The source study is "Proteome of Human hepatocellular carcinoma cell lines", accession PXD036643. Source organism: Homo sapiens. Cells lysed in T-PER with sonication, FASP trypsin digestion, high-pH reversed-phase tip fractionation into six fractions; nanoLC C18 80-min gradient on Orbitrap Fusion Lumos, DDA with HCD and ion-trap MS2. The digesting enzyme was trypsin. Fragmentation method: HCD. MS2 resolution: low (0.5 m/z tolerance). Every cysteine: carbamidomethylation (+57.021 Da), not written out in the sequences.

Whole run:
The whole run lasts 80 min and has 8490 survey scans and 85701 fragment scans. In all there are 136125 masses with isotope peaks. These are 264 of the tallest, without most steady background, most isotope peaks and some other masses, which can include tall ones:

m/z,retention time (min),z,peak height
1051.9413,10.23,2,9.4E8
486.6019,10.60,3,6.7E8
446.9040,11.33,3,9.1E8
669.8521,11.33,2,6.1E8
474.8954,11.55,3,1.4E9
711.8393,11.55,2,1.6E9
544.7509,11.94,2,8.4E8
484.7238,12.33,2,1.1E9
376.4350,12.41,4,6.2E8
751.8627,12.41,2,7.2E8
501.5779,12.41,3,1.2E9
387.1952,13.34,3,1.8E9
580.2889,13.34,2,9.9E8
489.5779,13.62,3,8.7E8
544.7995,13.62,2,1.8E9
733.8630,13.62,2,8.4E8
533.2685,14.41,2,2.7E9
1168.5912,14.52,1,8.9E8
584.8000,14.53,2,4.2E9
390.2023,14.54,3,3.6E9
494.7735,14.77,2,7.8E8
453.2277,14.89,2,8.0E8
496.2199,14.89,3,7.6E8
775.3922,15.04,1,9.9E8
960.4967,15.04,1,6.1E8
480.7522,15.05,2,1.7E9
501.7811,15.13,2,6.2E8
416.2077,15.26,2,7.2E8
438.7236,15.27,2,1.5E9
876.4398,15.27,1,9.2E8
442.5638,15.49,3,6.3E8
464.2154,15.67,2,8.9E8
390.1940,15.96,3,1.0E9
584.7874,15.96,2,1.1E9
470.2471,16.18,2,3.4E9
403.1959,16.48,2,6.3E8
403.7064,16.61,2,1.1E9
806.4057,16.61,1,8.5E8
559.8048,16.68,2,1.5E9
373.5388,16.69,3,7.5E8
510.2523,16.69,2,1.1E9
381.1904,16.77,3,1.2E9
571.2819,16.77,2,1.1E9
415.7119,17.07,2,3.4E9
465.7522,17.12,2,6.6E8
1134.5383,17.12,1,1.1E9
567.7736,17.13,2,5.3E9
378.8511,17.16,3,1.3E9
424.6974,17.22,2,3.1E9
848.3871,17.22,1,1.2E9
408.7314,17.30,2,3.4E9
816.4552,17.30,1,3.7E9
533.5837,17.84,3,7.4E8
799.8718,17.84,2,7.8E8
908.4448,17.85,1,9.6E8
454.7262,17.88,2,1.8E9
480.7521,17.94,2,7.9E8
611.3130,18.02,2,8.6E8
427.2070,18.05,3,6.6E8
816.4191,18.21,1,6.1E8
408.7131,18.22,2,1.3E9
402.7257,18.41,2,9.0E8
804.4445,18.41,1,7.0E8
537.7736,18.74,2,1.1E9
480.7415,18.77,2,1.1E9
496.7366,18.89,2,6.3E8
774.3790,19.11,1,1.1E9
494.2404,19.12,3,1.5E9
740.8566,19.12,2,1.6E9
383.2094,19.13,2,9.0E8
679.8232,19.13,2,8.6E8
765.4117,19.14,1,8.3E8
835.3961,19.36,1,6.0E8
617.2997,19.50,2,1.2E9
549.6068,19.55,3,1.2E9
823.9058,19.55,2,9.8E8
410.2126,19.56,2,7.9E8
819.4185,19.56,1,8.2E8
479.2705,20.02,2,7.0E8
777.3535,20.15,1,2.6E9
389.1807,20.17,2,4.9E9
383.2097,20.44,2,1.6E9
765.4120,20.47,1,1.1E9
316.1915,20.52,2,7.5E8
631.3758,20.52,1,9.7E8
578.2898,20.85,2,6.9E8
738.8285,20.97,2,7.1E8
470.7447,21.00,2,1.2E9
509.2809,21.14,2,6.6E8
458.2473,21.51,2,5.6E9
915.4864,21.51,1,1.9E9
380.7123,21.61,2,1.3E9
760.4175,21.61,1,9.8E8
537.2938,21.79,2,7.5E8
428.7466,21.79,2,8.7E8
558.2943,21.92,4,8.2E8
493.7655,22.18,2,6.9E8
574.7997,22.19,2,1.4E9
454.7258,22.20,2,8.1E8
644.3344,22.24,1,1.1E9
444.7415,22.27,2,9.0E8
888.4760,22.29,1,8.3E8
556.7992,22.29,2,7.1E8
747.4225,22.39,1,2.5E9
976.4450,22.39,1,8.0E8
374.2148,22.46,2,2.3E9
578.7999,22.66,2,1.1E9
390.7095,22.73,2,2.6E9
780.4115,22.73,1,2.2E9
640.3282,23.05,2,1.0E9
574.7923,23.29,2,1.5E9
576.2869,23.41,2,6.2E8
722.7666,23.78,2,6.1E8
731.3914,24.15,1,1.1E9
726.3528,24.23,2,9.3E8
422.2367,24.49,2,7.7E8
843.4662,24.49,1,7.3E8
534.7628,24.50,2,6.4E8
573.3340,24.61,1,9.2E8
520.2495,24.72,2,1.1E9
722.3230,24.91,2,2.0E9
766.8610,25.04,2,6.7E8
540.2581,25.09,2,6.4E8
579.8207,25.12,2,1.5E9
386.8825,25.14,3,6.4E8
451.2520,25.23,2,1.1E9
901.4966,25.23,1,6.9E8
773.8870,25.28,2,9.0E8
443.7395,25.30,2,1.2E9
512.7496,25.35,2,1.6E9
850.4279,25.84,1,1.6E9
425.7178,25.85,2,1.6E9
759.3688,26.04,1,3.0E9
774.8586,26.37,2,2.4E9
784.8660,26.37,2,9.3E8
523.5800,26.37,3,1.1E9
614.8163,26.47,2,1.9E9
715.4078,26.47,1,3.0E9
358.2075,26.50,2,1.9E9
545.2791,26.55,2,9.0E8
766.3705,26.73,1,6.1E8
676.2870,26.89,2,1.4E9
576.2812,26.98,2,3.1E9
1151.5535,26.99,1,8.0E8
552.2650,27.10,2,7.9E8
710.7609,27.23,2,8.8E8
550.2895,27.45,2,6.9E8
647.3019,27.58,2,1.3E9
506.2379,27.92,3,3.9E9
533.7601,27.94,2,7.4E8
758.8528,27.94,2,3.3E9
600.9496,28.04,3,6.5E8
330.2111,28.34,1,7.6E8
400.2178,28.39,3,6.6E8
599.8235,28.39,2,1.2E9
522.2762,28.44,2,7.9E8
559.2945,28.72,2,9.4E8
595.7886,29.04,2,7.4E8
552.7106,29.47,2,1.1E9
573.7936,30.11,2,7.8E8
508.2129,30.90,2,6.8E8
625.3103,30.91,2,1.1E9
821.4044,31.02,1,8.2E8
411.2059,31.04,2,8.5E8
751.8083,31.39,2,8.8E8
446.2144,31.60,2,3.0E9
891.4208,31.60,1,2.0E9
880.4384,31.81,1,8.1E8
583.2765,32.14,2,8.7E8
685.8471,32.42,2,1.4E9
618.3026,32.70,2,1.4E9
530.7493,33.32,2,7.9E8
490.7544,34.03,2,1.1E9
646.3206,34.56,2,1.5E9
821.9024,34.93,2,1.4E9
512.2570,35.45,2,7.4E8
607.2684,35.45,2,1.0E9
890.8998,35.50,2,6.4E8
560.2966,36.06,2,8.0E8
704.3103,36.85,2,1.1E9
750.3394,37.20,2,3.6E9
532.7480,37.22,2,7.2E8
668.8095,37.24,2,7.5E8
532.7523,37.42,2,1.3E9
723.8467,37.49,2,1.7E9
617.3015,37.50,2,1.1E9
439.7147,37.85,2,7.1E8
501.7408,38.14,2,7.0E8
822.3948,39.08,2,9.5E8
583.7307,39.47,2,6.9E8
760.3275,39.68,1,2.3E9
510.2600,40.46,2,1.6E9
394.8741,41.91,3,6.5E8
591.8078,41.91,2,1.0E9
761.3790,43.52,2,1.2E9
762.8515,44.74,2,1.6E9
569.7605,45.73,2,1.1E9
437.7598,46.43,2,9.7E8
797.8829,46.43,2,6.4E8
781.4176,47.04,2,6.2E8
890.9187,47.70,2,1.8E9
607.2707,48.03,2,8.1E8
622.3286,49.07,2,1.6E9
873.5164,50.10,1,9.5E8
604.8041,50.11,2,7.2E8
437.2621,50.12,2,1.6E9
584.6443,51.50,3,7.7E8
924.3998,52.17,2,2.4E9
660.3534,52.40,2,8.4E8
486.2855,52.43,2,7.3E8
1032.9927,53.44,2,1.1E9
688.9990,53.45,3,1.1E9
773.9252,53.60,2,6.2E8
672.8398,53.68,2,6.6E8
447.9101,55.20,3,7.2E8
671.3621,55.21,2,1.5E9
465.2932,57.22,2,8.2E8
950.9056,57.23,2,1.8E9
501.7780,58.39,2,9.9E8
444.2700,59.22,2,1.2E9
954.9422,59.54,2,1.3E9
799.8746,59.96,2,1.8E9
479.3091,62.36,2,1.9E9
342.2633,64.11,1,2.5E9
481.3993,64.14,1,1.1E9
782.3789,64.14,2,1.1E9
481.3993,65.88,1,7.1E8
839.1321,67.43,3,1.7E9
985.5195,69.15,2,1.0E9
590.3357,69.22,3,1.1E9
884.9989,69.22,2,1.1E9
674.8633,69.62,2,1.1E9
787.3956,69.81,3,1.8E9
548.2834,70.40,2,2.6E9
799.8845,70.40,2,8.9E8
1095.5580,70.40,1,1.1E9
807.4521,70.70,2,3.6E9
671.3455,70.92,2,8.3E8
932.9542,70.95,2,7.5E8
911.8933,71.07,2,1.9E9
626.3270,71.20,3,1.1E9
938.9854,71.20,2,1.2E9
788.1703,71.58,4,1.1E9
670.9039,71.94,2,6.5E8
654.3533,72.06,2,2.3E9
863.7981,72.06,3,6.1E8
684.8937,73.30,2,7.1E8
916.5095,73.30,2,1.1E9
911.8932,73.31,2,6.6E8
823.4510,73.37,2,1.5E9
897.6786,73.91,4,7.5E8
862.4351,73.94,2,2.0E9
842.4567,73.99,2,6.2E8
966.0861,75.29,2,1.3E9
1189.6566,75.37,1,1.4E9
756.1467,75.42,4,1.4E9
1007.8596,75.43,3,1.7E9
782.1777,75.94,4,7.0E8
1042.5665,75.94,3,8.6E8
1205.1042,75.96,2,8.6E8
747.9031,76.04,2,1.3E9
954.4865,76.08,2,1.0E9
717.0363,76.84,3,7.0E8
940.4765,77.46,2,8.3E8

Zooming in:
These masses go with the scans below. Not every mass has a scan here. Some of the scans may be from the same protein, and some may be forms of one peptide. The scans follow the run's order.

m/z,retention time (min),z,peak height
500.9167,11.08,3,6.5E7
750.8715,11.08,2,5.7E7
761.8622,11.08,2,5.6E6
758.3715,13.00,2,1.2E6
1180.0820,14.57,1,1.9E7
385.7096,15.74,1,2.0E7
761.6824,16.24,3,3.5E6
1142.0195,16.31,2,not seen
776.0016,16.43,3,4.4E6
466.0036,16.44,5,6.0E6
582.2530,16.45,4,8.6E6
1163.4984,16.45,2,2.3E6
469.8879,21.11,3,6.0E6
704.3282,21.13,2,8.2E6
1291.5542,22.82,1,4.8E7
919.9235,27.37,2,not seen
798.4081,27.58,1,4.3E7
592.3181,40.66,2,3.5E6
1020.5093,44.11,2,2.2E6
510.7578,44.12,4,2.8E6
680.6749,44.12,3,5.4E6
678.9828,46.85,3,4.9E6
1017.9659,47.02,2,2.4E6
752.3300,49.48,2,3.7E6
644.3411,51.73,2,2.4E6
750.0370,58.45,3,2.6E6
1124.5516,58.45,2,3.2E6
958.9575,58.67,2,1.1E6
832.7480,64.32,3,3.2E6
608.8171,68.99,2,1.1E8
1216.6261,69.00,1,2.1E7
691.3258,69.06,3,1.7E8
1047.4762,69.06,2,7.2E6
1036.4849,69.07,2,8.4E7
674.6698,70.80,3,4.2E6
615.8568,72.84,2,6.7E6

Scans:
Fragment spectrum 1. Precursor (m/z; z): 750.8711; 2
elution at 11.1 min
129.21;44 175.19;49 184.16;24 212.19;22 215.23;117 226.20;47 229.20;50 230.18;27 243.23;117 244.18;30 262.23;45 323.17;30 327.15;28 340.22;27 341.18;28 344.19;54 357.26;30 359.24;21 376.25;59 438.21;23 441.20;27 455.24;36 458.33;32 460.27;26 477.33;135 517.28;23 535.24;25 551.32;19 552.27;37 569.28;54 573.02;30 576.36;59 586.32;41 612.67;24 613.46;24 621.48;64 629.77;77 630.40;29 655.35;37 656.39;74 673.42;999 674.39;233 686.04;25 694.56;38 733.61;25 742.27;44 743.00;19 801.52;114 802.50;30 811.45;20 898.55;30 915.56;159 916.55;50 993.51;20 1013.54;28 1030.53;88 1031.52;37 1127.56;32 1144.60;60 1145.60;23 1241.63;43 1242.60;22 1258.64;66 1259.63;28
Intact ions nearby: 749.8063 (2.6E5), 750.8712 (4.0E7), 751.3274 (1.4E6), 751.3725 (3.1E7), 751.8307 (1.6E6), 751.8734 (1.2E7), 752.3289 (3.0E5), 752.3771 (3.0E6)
Proposed peptides:
1. LENNDNKPVTNSR (prob. 99%)
Protein: YTH domain-containing family protein 3 (YTHDF3, Q7Z739) (or a close relative)
Interpreted peaks:
y1 175.19
a2 215.23
b2 243.23
y2 262.23
b3-NH3 340.22
b3 357.26
y3-NH3 359.24
y3 376.25
y8++ 458.33
y4-NH3 460.27
y4 477.33
b5-NH3 569.28
y10++ 573.02
y5 576.36
b5 586.32
y6-NH3 656.39
y6 673.42
y6 isotope 674.39
y12++ 694.56
y7 801.52
y7 isotope 802.50
b7-NH3 811.45
y8-NH3 898.55
y8 915.56
y8 isotope 916.55
y9-NH3 1013.54
y9 1030.53
y9 isotope 1031.52
y10-NH3 1127.56
y10 1144.60
y10 isotope 1145.60
y11-NH3 1241.63
y11-NH3 isotope 1242.60
y11 1258.64
y11 isotope 1259.63

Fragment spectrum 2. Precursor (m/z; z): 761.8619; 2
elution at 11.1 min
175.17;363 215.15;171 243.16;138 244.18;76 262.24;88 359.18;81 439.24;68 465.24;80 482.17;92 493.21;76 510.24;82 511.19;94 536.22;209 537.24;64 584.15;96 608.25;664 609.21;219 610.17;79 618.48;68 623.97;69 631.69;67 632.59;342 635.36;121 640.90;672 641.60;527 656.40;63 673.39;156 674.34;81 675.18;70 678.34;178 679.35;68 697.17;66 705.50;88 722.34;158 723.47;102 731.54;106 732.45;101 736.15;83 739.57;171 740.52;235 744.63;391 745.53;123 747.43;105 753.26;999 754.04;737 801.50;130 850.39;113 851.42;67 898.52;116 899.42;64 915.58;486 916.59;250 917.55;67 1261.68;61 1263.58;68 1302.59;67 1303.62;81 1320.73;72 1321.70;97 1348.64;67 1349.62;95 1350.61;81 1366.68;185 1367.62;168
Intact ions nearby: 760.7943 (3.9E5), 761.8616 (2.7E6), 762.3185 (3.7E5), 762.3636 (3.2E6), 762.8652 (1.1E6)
Relative to scan 1, the neutral mass is about 21.98 Da heavier. Recurring here: scan 1's b2, y1, y2, y6, y7 and y8. Shifted by that mass, divided by the ion's charge: scan 1's b5 to 608.25, y10++ to 584.15, y12++ to 705.50.
Proposed peptides:
1. LENNDNKPVTNSR + a sodium ion in place of a proton (+21.982 Da) (site open) (prob. 90%)
Protein: YTH domain-containing family protein 3 (YTHDF3, Q7Z739) (or a close relative)
Interpreted peaks:
y1 175.17
a2 215.15
b2 243.16
y2 262.24
y3-NH3 359.18
y10++ 584.15
b5 608.25
b5 isotope 609.21
y11++ 640.90
y6-NH3 656.40
y6 673.39
y6 isotope 674.34
y12++ 705.50
b6 722.34
parent-H2O++ 753.26
y7 801.50
b7 850.39
b7 isotope 851.42
y8-NH3 898.52
y8-NH3 isotope 899.42
y8 915.58
y8 isotope 916.59
b11 1261.68
y11-NH3 1263.58
a12 1320.73
b12 1348.64

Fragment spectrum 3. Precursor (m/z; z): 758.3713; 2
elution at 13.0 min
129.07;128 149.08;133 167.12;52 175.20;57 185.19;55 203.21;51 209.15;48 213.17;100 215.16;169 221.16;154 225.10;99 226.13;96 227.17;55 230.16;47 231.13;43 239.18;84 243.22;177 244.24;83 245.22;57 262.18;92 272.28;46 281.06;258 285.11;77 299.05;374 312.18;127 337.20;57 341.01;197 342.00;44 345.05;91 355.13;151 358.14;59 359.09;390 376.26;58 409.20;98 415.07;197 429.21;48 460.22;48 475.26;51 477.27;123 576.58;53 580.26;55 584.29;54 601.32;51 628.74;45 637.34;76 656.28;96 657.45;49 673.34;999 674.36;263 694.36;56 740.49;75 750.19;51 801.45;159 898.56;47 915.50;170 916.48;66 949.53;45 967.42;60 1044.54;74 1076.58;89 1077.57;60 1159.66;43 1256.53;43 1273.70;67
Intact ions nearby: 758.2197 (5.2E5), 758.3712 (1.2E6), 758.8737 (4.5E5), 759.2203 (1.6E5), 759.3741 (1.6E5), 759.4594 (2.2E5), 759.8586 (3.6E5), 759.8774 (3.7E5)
Proposed peptides:
1. LEN[Deamidated]NENKPVTNSR (prob. 70%)
2. LENN[Deamidated]ENKPVTNSR (prob. 25%)
Same sequence; the site is what is uncertain.
Protein: YTH domain-containing family protein 2 (YTHDF2, Q9Y5A9)
Interpreted peaks (top candidate):
y1 175.20
a2 215.16
b2-H2O 225.10
b2 243.22
y2 262.18
y6++ 337.20
b3-NH3 341.01
b3 358.14
y3-NH3 359.09
y3 376.26
y4-NH3 460.22
y4 477.27
b5-NH3 584.29
b5 601.32
y11++ 637.34
y6-NH3 656.28
y6-NH3 isotope 657.45
y6 673.34
y6 isotope 674.36
y7 801.45
y8-NH3 898.56
y8 915.50
y8 isotope 916.48
y9 1044.54
y11-NH3 1256.53
y11 1273.70

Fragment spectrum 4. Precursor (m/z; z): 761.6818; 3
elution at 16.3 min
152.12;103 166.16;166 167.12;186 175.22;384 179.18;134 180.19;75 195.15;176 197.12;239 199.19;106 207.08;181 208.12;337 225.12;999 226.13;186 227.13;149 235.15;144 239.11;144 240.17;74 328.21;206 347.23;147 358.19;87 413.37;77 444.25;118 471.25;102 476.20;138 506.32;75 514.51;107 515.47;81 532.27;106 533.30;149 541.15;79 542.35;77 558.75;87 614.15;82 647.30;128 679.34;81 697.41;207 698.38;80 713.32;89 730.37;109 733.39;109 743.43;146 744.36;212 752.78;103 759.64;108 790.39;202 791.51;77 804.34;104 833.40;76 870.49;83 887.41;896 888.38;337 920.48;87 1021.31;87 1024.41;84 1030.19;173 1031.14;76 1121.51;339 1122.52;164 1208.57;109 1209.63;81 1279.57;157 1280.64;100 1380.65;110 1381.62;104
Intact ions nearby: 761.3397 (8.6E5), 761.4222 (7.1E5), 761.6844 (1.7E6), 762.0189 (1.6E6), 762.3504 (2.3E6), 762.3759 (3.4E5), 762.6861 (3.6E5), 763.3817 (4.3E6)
Proposed peptides:
1. SHPETLTHTASPHPGGAEEGDR (prob. 99%)
Protein: Ankyrin repeat and SAM domain-containing protein 1A (ANKS1A, Q92625)
Interpreted peaks:
y1 175.22
a2 197.12
b2-H2O 207.08
b2 225.12
y3 347.23
y9++ 444.25
y4 476.20
b6-H2O 647.30
y7 733.39
y15++ 759.64
y8 790.39
y8 isotope 791.51
b16++ 804.34
y9 887.41
y9 isotope 888.38
y10 1024.41
y20++ 1030.19
y11 1121.51
y11 isotope 1122.52
y12 1208.57
y12 isotope 1209.63
y13 1279.57
y13 isotope 1280.64
y14 1380.65
y14 isotope 1381.62

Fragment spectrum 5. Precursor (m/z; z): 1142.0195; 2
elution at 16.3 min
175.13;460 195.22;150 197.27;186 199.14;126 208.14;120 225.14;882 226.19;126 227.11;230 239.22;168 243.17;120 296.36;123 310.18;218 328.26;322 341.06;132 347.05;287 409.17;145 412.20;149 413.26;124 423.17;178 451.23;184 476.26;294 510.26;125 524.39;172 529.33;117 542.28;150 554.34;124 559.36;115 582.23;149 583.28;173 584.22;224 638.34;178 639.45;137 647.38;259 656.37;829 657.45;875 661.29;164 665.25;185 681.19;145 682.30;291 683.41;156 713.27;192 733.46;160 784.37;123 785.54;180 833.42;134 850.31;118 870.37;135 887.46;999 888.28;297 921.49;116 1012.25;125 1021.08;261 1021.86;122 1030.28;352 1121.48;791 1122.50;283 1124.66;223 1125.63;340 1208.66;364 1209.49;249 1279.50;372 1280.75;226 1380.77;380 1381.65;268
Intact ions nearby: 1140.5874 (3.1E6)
Same neutral mass as scan 4, at another charge and at about the same time. Recurring here: that scan's y4, y7, y9, y11, y12, y13, y14 and y20++.
Proposed peptides:
1. SHPETLTHTASPHPGGAEEGDR (prob. 99%)
Protein: Ankyrin repeat and SAM domain-containing protein 1A (ANKS1A, Q92625)
Interpreted peaks:
y1 175.13
a2 197.27
b2 225.14
y3 347.05
a4 423.17
b4 451.23
y4 476.26
a5 524.39
b6-H2O 647.38
b6 665.25
y7 733.46
y9-NH3 870.37
y9 887.46
y9 isotope 888.28
y20++ 1030.28
y11 1121.48
y11 isotope 1122.50
y12 1208.66
y12 isotope 1209.49
y13 1279.50
y14 1380.77
y14 isotope 1381.65

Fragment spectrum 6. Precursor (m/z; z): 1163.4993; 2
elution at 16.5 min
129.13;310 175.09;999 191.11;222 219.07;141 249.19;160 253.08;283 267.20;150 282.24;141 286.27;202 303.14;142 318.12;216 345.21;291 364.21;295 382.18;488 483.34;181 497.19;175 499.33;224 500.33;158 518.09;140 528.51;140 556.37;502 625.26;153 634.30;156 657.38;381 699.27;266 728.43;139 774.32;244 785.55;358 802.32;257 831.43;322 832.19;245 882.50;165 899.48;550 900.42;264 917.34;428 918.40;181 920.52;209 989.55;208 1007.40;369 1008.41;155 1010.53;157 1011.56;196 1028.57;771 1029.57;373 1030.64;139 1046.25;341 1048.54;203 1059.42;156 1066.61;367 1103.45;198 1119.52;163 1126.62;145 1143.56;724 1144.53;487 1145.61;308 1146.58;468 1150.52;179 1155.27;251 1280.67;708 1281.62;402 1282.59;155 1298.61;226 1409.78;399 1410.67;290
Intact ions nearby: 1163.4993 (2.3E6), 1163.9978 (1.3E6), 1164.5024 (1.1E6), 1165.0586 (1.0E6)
Proposed peptides:
1. FASDDEHDEHDENGATGPVKR (prob. 99%)
Protein: Lupus La protein (SSB, P05455)
Interpreted peaks:
y1 175.09
a2 191.11
b2 219.07
y2-NH3 286.27
y2 303.14
y4 499.33
y5 556.37
y6 657.38
y7 728.43
a7 774.32
y8 785.55
b7 802.32
y15++ 831.43
y9-NH3 882.50
y9 899.48
y9 isotope 900.42
b8 917.34
b8 isotope 918.40
y10-H2O 1010.53
y10-NH3 1011.56
y10 1028.57
y10 isotope 1029.57
b9 1046.25
y11-NH3 1126.62
y11 1143.56
y11 isotope 1144.53
y12 1280.67
y12 isotope 1281.62
b11 1298.61
y13 1409.78
y13 isotope 1410.67

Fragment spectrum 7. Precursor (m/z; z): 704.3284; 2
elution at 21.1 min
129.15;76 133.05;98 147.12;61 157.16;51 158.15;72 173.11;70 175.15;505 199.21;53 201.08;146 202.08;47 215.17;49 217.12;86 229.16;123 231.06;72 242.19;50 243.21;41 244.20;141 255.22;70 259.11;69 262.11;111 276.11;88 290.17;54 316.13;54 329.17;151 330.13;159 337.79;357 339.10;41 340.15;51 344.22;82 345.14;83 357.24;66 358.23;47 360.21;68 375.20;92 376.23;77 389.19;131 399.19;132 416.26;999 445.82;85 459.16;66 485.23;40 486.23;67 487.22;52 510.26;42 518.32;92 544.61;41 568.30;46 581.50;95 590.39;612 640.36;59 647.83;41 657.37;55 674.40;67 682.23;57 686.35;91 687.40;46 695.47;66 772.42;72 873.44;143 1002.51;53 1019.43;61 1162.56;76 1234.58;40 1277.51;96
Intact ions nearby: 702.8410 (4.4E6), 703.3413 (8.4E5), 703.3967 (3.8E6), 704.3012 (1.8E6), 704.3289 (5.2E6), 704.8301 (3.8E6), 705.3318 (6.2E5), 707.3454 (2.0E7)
Proposed peptides:
1. LDCETDREITR (prob. 99%)
Protein: Ras-related protein Rab-12 (RAB12, Q6IQ22)
Interpreted peaks:
y1-H2O 157.16
y1-NH3 158.15
y1 175.15
a2 201.08
b2 229.16
y2-NH3 259.11
y2 276.11
y5++ 337.79
b3 or y3 389.19
y7++ or b7++ 445.82
y4 518.32
y9-H2O++ 581.50
y9++ 590.39
y10++ 647.83
y5-NH3 657.37
y5 674.40
parent-H2O++ 695.47
y6-NH3 772.42
y7-NH3 or b7-NH3 873.44
b8 1019.43
y9-NH3 1162.56
y10-NH3 1277.51

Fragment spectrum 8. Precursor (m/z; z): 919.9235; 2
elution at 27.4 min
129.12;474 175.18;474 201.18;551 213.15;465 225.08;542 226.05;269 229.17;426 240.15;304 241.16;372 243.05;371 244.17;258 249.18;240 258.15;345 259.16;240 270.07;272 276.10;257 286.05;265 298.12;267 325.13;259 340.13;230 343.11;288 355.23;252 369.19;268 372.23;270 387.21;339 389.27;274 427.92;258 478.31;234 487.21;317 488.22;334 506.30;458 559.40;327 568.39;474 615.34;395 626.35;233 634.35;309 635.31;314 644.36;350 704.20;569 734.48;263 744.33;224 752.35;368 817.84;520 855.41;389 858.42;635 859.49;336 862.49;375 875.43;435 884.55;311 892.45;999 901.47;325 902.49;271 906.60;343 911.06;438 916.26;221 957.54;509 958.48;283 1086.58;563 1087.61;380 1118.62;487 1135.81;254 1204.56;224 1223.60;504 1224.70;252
Proposed peptides:
1. EVEEQHEVN[Deamidated]EQLQAR (prob. 50%)
2. EVEEQ[Deamidated]HEVNEQLQAR (prob. 20%)
3. something else (prob. 30%)
Same sequence; the site is what is uncertain.
Protein: Cingulin (CGN, Q9P2M7), if the peptide is right
Interpreted peaks (top candidate):
y1 175.18
a2 201.18
b2 229.17
b3-H2O 340.13
b4 487.21
b5 or y5 615.34
b6-H2O 734.48
y6 744.33
b6 752.35
y14++ 855.41
y7 859.49
parent-H2O++ 911.06
y9 1087.61

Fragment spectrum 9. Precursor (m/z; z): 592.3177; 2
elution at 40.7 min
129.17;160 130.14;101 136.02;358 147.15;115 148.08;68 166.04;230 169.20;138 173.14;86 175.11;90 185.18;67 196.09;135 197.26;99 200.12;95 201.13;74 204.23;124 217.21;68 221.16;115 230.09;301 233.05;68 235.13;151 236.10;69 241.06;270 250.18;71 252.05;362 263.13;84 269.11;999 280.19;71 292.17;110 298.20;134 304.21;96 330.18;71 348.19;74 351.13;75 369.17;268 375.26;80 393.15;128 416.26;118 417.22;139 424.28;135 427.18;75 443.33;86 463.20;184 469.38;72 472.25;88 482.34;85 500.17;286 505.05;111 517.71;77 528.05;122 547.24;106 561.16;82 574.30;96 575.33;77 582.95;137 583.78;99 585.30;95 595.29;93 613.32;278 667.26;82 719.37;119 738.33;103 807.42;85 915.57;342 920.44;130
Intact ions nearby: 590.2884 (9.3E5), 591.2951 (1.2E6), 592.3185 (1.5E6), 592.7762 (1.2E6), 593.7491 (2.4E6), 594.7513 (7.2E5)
Proposed peptides:
1. MHPVTAMLVGK (prob. 99%)
Protein: Leukotriene A-4 hydrolase (LTA4H, P09960)
Interpreted peaks:
y1-H2O 129.17
y1 147.15
y2 204.23
a2 241.06
b2 269.11
b3-H2O 348.19
y4 416.26
y5 547.24
y7 719.37
y9 915.57

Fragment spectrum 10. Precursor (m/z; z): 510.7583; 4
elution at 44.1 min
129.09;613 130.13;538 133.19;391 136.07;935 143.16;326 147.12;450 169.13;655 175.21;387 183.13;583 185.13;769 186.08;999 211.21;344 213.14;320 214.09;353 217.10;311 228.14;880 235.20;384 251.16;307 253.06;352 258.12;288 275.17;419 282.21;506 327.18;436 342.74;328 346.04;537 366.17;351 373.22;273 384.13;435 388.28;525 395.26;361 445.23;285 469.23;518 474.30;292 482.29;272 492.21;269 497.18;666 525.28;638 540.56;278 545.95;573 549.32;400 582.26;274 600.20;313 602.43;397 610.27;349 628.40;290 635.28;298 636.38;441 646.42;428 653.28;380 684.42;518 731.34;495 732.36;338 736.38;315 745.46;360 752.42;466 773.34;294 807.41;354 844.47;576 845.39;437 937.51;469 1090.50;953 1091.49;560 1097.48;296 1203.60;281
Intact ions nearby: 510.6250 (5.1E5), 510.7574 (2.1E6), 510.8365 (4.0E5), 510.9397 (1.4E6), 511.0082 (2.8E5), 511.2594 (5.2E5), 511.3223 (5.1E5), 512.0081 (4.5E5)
Proposed peptides:
1. LMDHIYAVCGQVQHLQK (prob. 99%)
Protein: Conserved oligomeric Golgi complex subunit 5 (COG5, Q9UP83)
Interpreted peaks:
y1-H2O 129.09
imm. Y 136.07
y1 147.12
a2 217.10
y2-NH3 258.12
y2 275.17
y3 388.28
y8++ 469.23
b4 497.18
y4 525.28
y9++ 549.32
a5 582.26
b5 610.27
y5-H2O 635.28
y5 653.28
y6 752.42
b6 773.34
b7 844.47
y8 937.51
y9 1097.48

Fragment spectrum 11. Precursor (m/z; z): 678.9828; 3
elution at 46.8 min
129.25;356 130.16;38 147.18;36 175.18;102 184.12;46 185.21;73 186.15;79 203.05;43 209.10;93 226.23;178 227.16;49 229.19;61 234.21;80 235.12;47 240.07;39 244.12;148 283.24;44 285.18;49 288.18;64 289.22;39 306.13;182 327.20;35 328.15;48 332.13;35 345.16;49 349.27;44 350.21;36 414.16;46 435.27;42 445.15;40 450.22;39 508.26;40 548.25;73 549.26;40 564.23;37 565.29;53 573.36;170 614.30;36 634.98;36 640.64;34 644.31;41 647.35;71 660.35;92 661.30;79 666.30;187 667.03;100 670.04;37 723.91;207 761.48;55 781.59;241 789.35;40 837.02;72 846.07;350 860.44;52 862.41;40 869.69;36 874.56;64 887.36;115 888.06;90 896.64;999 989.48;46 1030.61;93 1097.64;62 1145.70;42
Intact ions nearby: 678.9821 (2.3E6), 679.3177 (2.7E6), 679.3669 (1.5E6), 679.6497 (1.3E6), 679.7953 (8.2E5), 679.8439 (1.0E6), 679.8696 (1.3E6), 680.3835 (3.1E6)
Proposed peptides:
1. DKTEDDADREAQLLEMR (prob. 99%)
Protein: Kinesin-like protein KIF13B (KIF13B, Q9NQT8)
Interpreted peaks:
y1 175.18
b2-H2O 226.23
b2 244.12
y2-H2O 288.18
y2 306.13
b3-H2O 327.20
b3-NH3 328.15
b3 345.16
y3 435.27
y4 548.25
y9++ 573.36
y5-NH3 644.31
y11++ 666.30
y12++ 723.91
y13++ 781.59
y6 789.35
y14++ 846.07
y7 860.44
y15-H2O++ 887.36
y15++ 896.64
y8 989.48
y9 1145.70

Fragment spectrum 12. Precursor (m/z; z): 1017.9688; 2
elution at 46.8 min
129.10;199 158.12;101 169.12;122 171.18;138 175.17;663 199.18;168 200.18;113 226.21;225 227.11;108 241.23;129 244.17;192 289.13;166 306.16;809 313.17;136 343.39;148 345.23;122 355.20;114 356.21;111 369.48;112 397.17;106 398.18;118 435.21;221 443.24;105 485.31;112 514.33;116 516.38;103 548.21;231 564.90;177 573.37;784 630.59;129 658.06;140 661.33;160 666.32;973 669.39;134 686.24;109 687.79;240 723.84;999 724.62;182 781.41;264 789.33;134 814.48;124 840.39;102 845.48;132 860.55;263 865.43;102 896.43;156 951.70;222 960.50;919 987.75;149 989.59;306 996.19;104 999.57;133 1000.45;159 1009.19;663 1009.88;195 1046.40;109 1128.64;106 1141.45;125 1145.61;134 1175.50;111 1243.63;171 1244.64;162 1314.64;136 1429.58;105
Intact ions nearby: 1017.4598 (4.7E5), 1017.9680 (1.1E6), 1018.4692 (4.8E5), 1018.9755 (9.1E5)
Same neutral mass as scan 11, at another charge and at about the same time. Recurring here: that scan's y7, y8, y9, y9++, y11++, y12++, y13++ and y15++.
Proposed peptides:
1. DKTEDDADREAQLLEMR (prob. 99%)
Protein: Kinesin-like protein KIF13B (KIF13B, Q9NQT8)
Interpreted peaks:
y1-NH3 158.12
y1 175.17
b2-H2O 226.21
b2 244.17
y2-NH3 289.13
y2 306.16
b3 345.23
y3 435.21
y4 548.21
y9++ 573.37
y5 661.33
y11++ 666.32
b6-H2O 686.24
b12++ 687.79
y12++ 723.84
y13++ 781.41
y6 789.33
y7 860.55
b15++ 865.43
y15++ 896.43
y16++ 960.50
y8 989.59
parent-H2O++ 1009.19
b9 1046.40
y9-NH3 1128.64
y9 1145.61
b10 1175.50
y10-NH3 1243.63
y10-NH3 isotope 1244.64
y11-NH3 1314.64

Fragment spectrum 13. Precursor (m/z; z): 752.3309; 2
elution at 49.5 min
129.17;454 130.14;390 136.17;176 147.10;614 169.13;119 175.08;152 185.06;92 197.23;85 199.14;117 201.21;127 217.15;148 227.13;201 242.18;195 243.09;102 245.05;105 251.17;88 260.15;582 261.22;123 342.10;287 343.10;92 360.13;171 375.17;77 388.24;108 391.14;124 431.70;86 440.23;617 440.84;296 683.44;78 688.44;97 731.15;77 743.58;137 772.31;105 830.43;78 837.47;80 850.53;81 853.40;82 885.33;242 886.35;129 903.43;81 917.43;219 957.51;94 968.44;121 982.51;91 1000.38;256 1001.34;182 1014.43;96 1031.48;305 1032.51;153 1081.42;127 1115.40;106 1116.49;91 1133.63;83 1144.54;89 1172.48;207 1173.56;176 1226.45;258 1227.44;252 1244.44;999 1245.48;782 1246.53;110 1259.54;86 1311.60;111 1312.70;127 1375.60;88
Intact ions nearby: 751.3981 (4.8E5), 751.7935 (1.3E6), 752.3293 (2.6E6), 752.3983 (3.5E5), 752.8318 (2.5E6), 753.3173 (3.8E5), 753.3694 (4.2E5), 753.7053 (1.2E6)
Proposed peptides: none found

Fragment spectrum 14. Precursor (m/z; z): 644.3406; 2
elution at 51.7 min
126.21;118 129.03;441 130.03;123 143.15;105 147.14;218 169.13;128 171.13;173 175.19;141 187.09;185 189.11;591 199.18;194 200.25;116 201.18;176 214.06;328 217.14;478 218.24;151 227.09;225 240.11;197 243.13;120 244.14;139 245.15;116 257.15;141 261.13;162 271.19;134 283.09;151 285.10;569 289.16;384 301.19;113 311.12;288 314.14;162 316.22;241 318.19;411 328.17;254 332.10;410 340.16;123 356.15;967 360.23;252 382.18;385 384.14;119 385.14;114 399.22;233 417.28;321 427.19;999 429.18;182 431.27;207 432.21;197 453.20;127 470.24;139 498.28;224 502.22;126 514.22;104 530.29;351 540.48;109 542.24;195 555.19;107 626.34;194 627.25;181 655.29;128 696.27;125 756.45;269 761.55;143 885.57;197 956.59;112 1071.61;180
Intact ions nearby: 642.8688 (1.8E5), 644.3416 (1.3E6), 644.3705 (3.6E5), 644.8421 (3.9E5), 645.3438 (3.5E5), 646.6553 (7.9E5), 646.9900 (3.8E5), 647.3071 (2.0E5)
Proposed peptides:
1. SEDAELLLVGNK (prob. 99%)
Protein: Ras-related protein Rab-12 (RAB12, Q6IQ22)
Interpreted peaks:
y1-H2O 129.03
y1 147.14
a2 189.11
b2-H2O 199.18
b2 217.14
y2-H2O 243.13
y2-NH3 244.14
y2 261.13
y3-NH3 301.19
b3-H2O 314.14
y3 318.19
b3 332.10
y4-H2O 399.22
y4 417.28
b5-H2O 514.22
y5 530.29
y7 756.45
y8 885.57
y9 956.59
y10 1071.61

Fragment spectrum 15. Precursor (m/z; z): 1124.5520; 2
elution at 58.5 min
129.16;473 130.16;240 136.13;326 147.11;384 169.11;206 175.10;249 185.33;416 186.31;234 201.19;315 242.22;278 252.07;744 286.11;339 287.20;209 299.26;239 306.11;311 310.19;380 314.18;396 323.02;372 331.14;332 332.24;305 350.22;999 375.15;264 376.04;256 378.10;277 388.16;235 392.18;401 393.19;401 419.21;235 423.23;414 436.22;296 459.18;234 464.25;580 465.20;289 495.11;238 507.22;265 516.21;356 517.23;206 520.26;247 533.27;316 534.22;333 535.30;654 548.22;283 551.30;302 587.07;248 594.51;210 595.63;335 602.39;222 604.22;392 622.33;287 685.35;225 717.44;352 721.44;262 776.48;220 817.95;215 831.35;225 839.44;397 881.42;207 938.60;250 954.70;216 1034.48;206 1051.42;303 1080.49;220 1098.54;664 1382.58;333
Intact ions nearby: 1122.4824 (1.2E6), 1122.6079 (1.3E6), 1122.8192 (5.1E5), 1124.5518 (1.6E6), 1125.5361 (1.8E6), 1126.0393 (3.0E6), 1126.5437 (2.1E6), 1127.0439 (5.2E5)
Proposed peptides:
1. VIHNASIMNAVGCCGLQLYK (prob. 99%)
Protein: Diphthine methyl ester synthase (DPH5, Q9H2P9)
Interpreted peaks:
y1-H2O 129.16
imm. Y 136.13
y1 147.11
y2 310.19
b3 350.22
y3 423.23
a4 436.22
b4 464.25
a5 507.22
y4-H2O 533.27
b5 535.30
y4 551.30
b6-H2O or b12++ 604.22
b6 622.33
b7-H2O 717.44
y6 721.44
y7 881.42
b10-NH3 1034.48
b10 or b19++ 1051.42
y9-H2O 1080.49
y9 1098.54
y12 1382.58

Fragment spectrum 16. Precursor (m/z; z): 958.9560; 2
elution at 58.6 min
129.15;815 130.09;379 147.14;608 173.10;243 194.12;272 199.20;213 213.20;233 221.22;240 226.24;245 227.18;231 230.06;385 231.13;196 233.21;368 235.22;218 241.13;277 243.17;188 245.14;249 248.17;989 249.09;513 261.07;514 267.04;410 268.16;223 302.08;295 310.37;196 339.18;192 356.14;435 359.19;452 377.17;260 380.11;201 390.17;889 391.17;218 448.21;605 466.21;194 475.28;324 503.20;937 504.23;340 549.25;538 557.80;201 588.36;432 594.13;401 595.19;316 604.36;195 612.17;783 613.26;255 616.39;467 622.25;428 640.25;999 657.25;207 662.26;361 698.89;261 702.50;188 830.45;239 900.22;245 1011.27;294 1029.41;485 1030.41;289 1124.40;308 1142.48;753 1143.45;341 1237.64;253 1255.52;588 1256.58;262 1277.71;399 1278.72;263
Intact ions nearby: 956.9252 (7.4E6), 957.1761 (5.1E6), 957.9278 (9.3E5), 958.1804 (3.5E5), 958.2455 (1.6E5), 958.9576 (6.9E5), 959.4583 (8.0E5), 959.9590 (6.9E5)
Proposed peptides:
1. EEDEHPYELLLTAETK (prob. 99%)
Protein: Ankyrin repeat and SAM domain-containing protein 1A (ANKS1A, Q92625)
Interpreted peaks:
y1-H2O 129.15
y1 147.14
b2-H2O 241.13
y2 248.17
b3-H2O 356.14
y3 377.17
y4 448.21
b4 503.20
b4 isotope 504.23
y5 549.25
b5-H2O 622.25
b5 640.25
y6 662.26
y12-H2O++ 698.89
b7 900.22
b8 1029.41
b8 isotope 1030.41
b9 1142.48
b9 isotope 1143.45
b10-H2O 1237.64
b10 1255.52
b10 isotope 1256.58
y11 1277.71
y11 isotope 1278.72

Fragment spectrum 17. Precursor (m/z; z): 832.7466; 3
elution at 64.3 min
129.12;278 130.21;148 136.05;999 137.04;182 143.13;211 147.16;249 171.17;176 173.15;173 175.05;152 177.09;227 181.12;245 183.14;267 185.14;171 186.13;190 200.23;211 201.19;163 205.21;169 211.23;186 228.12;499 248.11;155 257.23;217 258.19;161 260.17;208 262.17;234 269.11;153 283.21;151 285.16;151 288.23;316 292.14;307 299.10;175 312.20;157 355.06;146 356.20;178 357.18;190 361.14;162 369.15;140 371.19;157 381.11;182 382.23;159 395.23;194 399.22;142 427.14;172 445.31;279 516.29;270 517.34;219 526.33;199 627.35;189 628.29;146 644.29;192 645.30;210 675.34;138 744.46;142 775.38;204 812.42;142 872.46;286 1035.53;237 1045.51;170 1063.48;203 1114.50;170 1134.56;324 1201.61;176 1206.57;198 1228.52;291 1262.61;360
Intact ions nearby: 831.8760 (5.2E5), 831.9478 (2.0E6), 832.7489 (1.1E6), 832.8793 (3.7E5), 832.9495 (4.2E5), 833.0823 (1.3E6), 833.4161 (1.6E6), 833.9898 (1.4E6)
Proposed peptides:
1. LNATNIELATVQPGQNFHMFTK + a sodium ion in place of a proton (+21.982 Da) (site open) (prob. 40%)
2. something else (prob. 60%)
Protein: Proteasome subunit alpha type-5 (PSMA5, P28066), if the peptide is right
Interpreted peaks:
y1-H2O 129.12
y1 147.16
b2 228.12
y2 248.11
b3 299.10
y3 395.23
y4 526.33
b6 627.35
y5-H2O 645.30
y8-NH3 or a10 1035.53
b10-H2O 1045.51
b10 1063.48
y20++ or a11 1134.56
y10 1206.57

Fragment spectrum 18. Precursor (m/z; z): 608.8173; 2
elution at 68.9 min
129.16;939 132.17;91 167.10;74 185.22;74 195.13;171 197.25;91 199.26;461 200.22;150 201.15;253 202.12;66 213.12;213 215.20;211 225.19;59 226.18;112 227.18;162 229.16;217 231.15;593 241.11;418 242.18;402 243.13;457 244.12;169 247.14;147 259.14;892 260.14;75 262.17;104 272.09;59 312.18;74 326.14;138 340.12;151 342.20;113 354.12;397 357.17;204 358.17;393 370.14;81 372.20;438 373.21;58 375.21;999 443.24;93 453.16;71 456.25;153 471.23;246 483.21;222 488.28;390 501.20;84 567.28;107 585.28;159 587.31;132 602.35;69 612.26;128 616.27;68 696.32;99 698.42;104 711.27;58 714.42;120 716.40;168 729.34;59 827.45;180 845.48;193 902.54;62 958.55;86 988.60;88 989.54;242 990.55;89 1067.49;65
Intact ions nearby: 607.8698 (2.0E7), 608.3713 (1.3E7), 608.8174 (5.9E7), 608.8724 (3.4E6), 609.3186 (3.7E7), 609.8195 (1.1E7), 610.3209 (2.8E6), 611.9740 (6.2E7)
Proposed peptides:
1. EELEEVIKDI (prob. 99%)
Protein: Proteasome subunit alpha type-5 (PSMA5, P28066)
Interpreted peaks:
y1 132.17
y2-H2O 229.16
a2 231.15
b2-H2O 241.11
y2 247.14
b2 259.14
b3-H2O 354.12
y3-H2O 357.17
b3 372.20
b3 isotope 373.21
y3 375.21
b4-H2O 483.21
y4 488.28
b4 501.20
y5 587.31
a5 602.35
b5-H2O 612.26
y6-H2O 698.42
b6-H2O 711.27
y6 716.40
b6 729.34
y7-H2O 827.45
y7 845.48
y8 958.55
b9-H2O 1067.49

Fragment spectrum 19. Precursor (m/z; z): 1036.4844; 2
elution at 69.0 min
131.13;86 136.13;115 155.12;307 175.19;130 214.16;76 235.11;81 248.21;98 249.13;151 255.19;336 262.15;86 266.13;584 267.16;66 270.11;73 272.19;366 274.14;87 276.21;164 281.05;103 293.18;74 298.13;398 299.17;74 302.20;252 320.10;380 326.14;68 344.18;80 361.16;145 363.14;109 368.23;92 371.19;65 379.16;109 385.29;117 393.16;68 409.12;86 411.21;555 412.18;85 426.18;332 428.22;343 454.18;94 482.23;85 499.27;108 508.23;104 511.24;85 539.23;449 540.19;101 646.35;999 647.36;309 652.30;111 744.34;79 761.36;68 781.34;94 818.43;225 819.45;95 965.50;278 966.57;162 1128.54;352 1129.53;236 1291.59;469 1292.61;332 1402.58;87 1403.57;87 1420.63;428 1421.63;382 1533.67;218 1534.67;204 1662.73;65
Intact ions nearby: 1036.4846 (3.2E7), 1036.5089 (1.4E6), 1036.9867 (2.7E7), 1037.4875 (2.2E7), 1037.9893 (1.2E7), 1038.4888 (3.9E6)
Proposed peptides:
1. ICHQIEYYFGDFNLPR (prob. 99%)
Protein: Lupus La protein (SSB, P05455)
Interpreted peaks:
imm. Y 136.13
y1 175.19
y2-NH3 255.19
y2 272.19
b2 274.14
y3-NH3 368.23
y3 385.29
b3-H2O 393.16
b3 411.21
b3 isotope 412.18
y4-NH3 482.23
y4 499.27
a4 511.24
b4 539.23
b4 isotope 540.19
y5 646.35
y5 isotope 647.36
b5 652.30
y6-NH3 744.34
y6 761.36
b6 781.34
y7 818.43
y7 isotope 819.45
y8 965.50
y8 isotope 966.57
y9 1128.54
y9 isotope 1129.53
y10 1291.59
y10 isotope 1292.61
y11-H2O 1402.58
y11-NH3 1403.57
y11 1420.63
y11 isotope 1421.63
y12 1533.67
y12 isotope 1534.67

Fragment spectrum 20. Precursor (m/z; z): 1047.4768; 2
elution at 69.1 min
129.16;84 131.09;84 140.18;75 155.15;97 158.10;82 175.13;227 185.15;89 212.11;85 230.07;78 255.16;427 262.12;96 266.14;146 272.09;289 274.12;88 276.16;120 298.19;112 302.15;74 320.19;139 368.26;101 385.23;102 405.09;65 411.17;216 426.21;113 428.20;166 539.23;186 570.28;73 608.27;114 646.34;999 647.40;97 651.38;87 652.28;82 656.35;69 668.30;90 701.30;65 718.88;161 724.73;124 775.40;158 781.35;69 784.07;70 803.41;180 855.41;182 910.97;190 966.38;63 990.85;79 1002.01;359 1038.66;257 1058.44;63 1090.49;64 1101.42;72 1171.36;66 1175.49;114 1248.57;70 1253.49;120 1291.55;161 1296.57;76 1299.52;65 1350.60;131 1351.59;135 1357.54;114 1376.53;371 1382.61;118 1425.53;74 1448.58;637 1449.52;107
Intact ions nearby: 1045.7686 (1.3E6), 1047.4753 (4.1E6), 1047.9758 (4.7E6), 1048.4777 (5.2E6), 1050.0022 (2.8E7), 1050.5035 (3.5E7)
Compared with scan 19, this peptide measures about 21.98 Da heavier. Shared peaks include that scan's b3, b4, b5, y1, y2, y3, y5 and y10. Shifted by that mass: that scan's b6 to 803.41.
Proposed peptides:
1. ICHQIEYYFGDFNLPR + a sodium ion in place of a proton (+21.982 Da) (site open) (prob. 90%)
Protein: Lupus La protein (SSB, P05455)
Interpreted peaks:
y1-NH3 158.10
y1 175.13
y2-NH3 255.16
y2 272.09
b2 274.12
y3-NH3 368.26
y3 385.23
b3 411.17
b4 539.23
y5 646.34
y5 isotope 647.40
b5 652.28
a6 775.40
b6 803.41
b13++ 855.41
y14++ 910.97
b7 966.38
y15++ 990.85
parent-H2O++ 1038.66
a8 1101.42
a9 1248.57
y10 1291.55
y11-NH3 1425.53
b11 1448.58
b11 isotope 1449.52

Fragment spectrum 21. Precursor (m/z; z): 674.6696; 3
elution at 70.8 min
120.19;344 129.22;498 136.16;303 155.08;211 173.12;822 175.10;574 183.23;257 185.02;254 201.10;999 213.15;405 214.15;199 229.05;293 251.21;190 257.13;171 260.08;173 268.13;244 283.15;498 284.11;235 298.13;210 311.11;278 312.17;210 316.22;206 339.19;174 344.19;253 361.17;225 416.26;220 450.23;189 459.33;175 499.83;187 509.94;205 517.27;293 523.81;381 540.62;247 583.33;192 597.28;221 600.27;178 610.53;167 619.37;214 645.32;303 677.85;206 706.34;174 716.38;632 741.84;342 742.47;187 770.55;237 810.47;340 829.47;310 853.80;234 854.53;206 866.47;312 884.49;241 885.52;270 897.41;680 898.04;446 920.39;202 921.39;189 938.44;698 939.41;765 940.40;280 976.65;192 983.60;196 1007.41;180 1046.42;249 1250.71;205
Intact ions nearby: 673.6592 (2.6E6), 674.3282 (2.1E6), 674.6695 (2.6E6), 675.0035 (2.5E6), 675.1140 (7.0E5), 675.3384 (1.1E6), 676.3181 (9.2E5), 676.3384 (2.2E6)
Proposed peptides: unknown

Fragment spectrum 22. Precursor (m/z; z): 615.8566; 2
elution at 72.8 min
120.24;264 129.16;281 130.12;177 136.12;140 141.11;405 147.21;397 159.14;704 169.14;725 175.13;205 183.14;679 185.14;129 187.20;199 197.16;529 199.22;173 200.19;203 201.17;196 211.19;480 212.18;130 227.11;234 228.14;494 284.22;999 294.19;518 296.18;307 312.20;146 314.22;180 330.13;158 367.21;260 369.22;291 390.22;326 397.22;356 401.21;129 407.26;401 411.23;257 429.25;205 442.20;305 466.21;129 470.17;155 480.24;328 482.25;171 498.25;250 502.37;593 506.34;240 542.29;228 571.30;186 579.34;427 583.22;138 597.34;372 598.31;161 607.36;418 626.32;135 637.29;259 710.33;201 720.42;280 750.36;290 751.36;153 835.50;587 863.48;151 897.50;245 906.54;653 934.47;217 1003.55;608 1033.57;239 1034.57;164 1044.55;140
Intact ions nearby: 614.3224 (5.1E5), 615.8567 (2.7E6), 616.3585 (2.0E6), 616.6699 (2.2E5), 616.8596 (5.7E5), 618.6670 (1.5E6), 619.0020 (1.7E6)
Proposed peptides:
1. LNPADITVLFK (prob. 99%)
Protein: Negative elongation factor C/D (NELFCD, Q8IXH7)
Interpreted peaks:
y1-H2O 129.16
y1 147.21
a2 200.19
b2-NH3 211.19
b2 228.14
y2 294.19
y3 407.26
y9++ 502.37
y4 506.34
y5 607.36
y6 720.42
y7 835.50
y8 906.54
y9 1003.55

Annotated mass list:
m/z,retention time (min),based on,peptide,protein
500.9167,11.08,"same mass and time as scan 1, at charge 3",LENNDNKPVTNSR,YTHDF3 (or a close relative)
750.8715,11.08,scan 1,LENNDNKPVTNSR,YTHDF3 (or a close relative)
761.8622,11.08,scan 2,LENNDNKPVTNSR with a sodium ion in place of a proton (+21.982 Da) (unlocalised),YTHDF3 (or a close relative)
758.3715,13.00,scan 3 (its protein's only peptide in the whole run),LEN[Deamidated]NENKPVTNSR (site uncertain),YTHDF2 (rests on one peptide)
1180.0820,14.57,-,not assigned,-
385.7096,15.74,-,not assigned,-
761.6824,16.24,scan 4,SHPETLTHTASPHPGGAEEGDR,ANKS1A
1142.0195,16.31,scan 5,SHPETLTHTASPHPGGAEEGDR,ANKS1A
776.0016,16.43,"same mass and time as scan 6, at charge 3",FASDDEHDEHDENGATGPVKR,SSB
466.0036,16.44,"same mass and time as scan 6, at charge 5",FASDDEHDEHDENGATGPVKR,SSB
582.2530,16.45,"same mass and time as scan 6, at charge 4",FASDDEHDEHDENGATGPVKR,SSB
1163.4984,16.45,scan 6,FASDDEHDEHDENGATGPVKR,SSB
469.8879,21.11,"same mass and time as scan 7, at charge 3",LDCETDREITR,RAB12
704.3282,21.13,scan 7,LDCETDREITR,RAB12
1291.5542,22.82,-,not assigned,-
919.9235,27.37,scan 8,EVEEQHEVN[Deamidated]EQLQAR (only a guess),"CGN, if the peptide is right"
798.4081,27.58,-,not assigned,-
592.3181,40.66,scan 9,MHPVTAMLVGK,LTA4H
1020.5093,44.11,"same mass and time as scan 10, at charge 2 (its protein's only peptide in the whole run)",LMDHIYAVCGQVQHLQK,COG5 (rests on one peptide)
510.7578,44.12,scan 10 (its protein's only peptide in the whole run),LMDHIYAVCGQVQHLQK,COG5 (rests on one peptide)
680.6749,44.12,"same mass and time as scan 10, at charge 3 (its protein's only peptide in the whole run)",LMDHIYAVCGQVQHLQK,COG5 (rests on one peptide)
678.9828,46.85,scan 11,DKTEDDADREAQLLEMR,KIF13B
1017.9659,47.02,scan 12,DKTEDDADREAQLLEMR,KIF13B
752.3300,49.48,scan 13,not assigned,-
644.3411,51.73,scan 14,SEDAELLLVGNK,RAB12
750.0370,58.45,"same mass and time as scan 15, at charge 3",VIHNASIMNAVGCCGLQLYK,DPH5
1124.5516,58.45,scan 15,VIHNASIMNAVGCCGLQLYK,DPH5
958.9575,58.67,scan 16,EEDEHPYELLLTAETK,ANKS1A
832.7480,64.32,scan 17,"LNATNIELATVQPGQNFHMFTK plus a sodium ion in place of a proton (+21.982 Da), site not determined (only a guess)","PSMA5, if the peptide is right"
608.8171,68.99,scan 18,EELEEVIKDI,PSMA5
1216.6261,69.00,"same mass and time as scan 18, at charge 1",EELEEVIKDI,PSMA5
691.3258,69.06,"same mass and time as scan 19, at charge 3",ICHQIEYYFGDFNLPR,SSB
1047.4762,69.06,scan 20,"ICHQIEYYFGDFNLPR and a sodium ion in place of a proton (+21.982 Da), position not fixed by the fragments",SSB
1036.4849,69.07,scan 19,ICHQIEYYFGDFNLPR,SSB
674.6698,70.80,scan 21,not assigned,-
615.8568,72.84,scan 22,LNPADITVLFK,NELFCD

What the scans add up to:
- Scans 4, 5 and 16: 2 peptides of Ankyrin repeat and SAM domain-containing protein 1A (ANKS1A, Q92625). These scans cover residues 449-464 and 579-600 of its 1134 residues.
- Scans 6, 19 and 20: 2 peptides of Lupus La protein (SSB, P05455). These scans cover residues 17-32 and 364-384 of its 408 residues.
- Scans 7 and 14: 2 peptides of Ras-related protein Rab-12 (RAB12, Q6IQ22). These scans cover residues 145-167 of its 244 residues.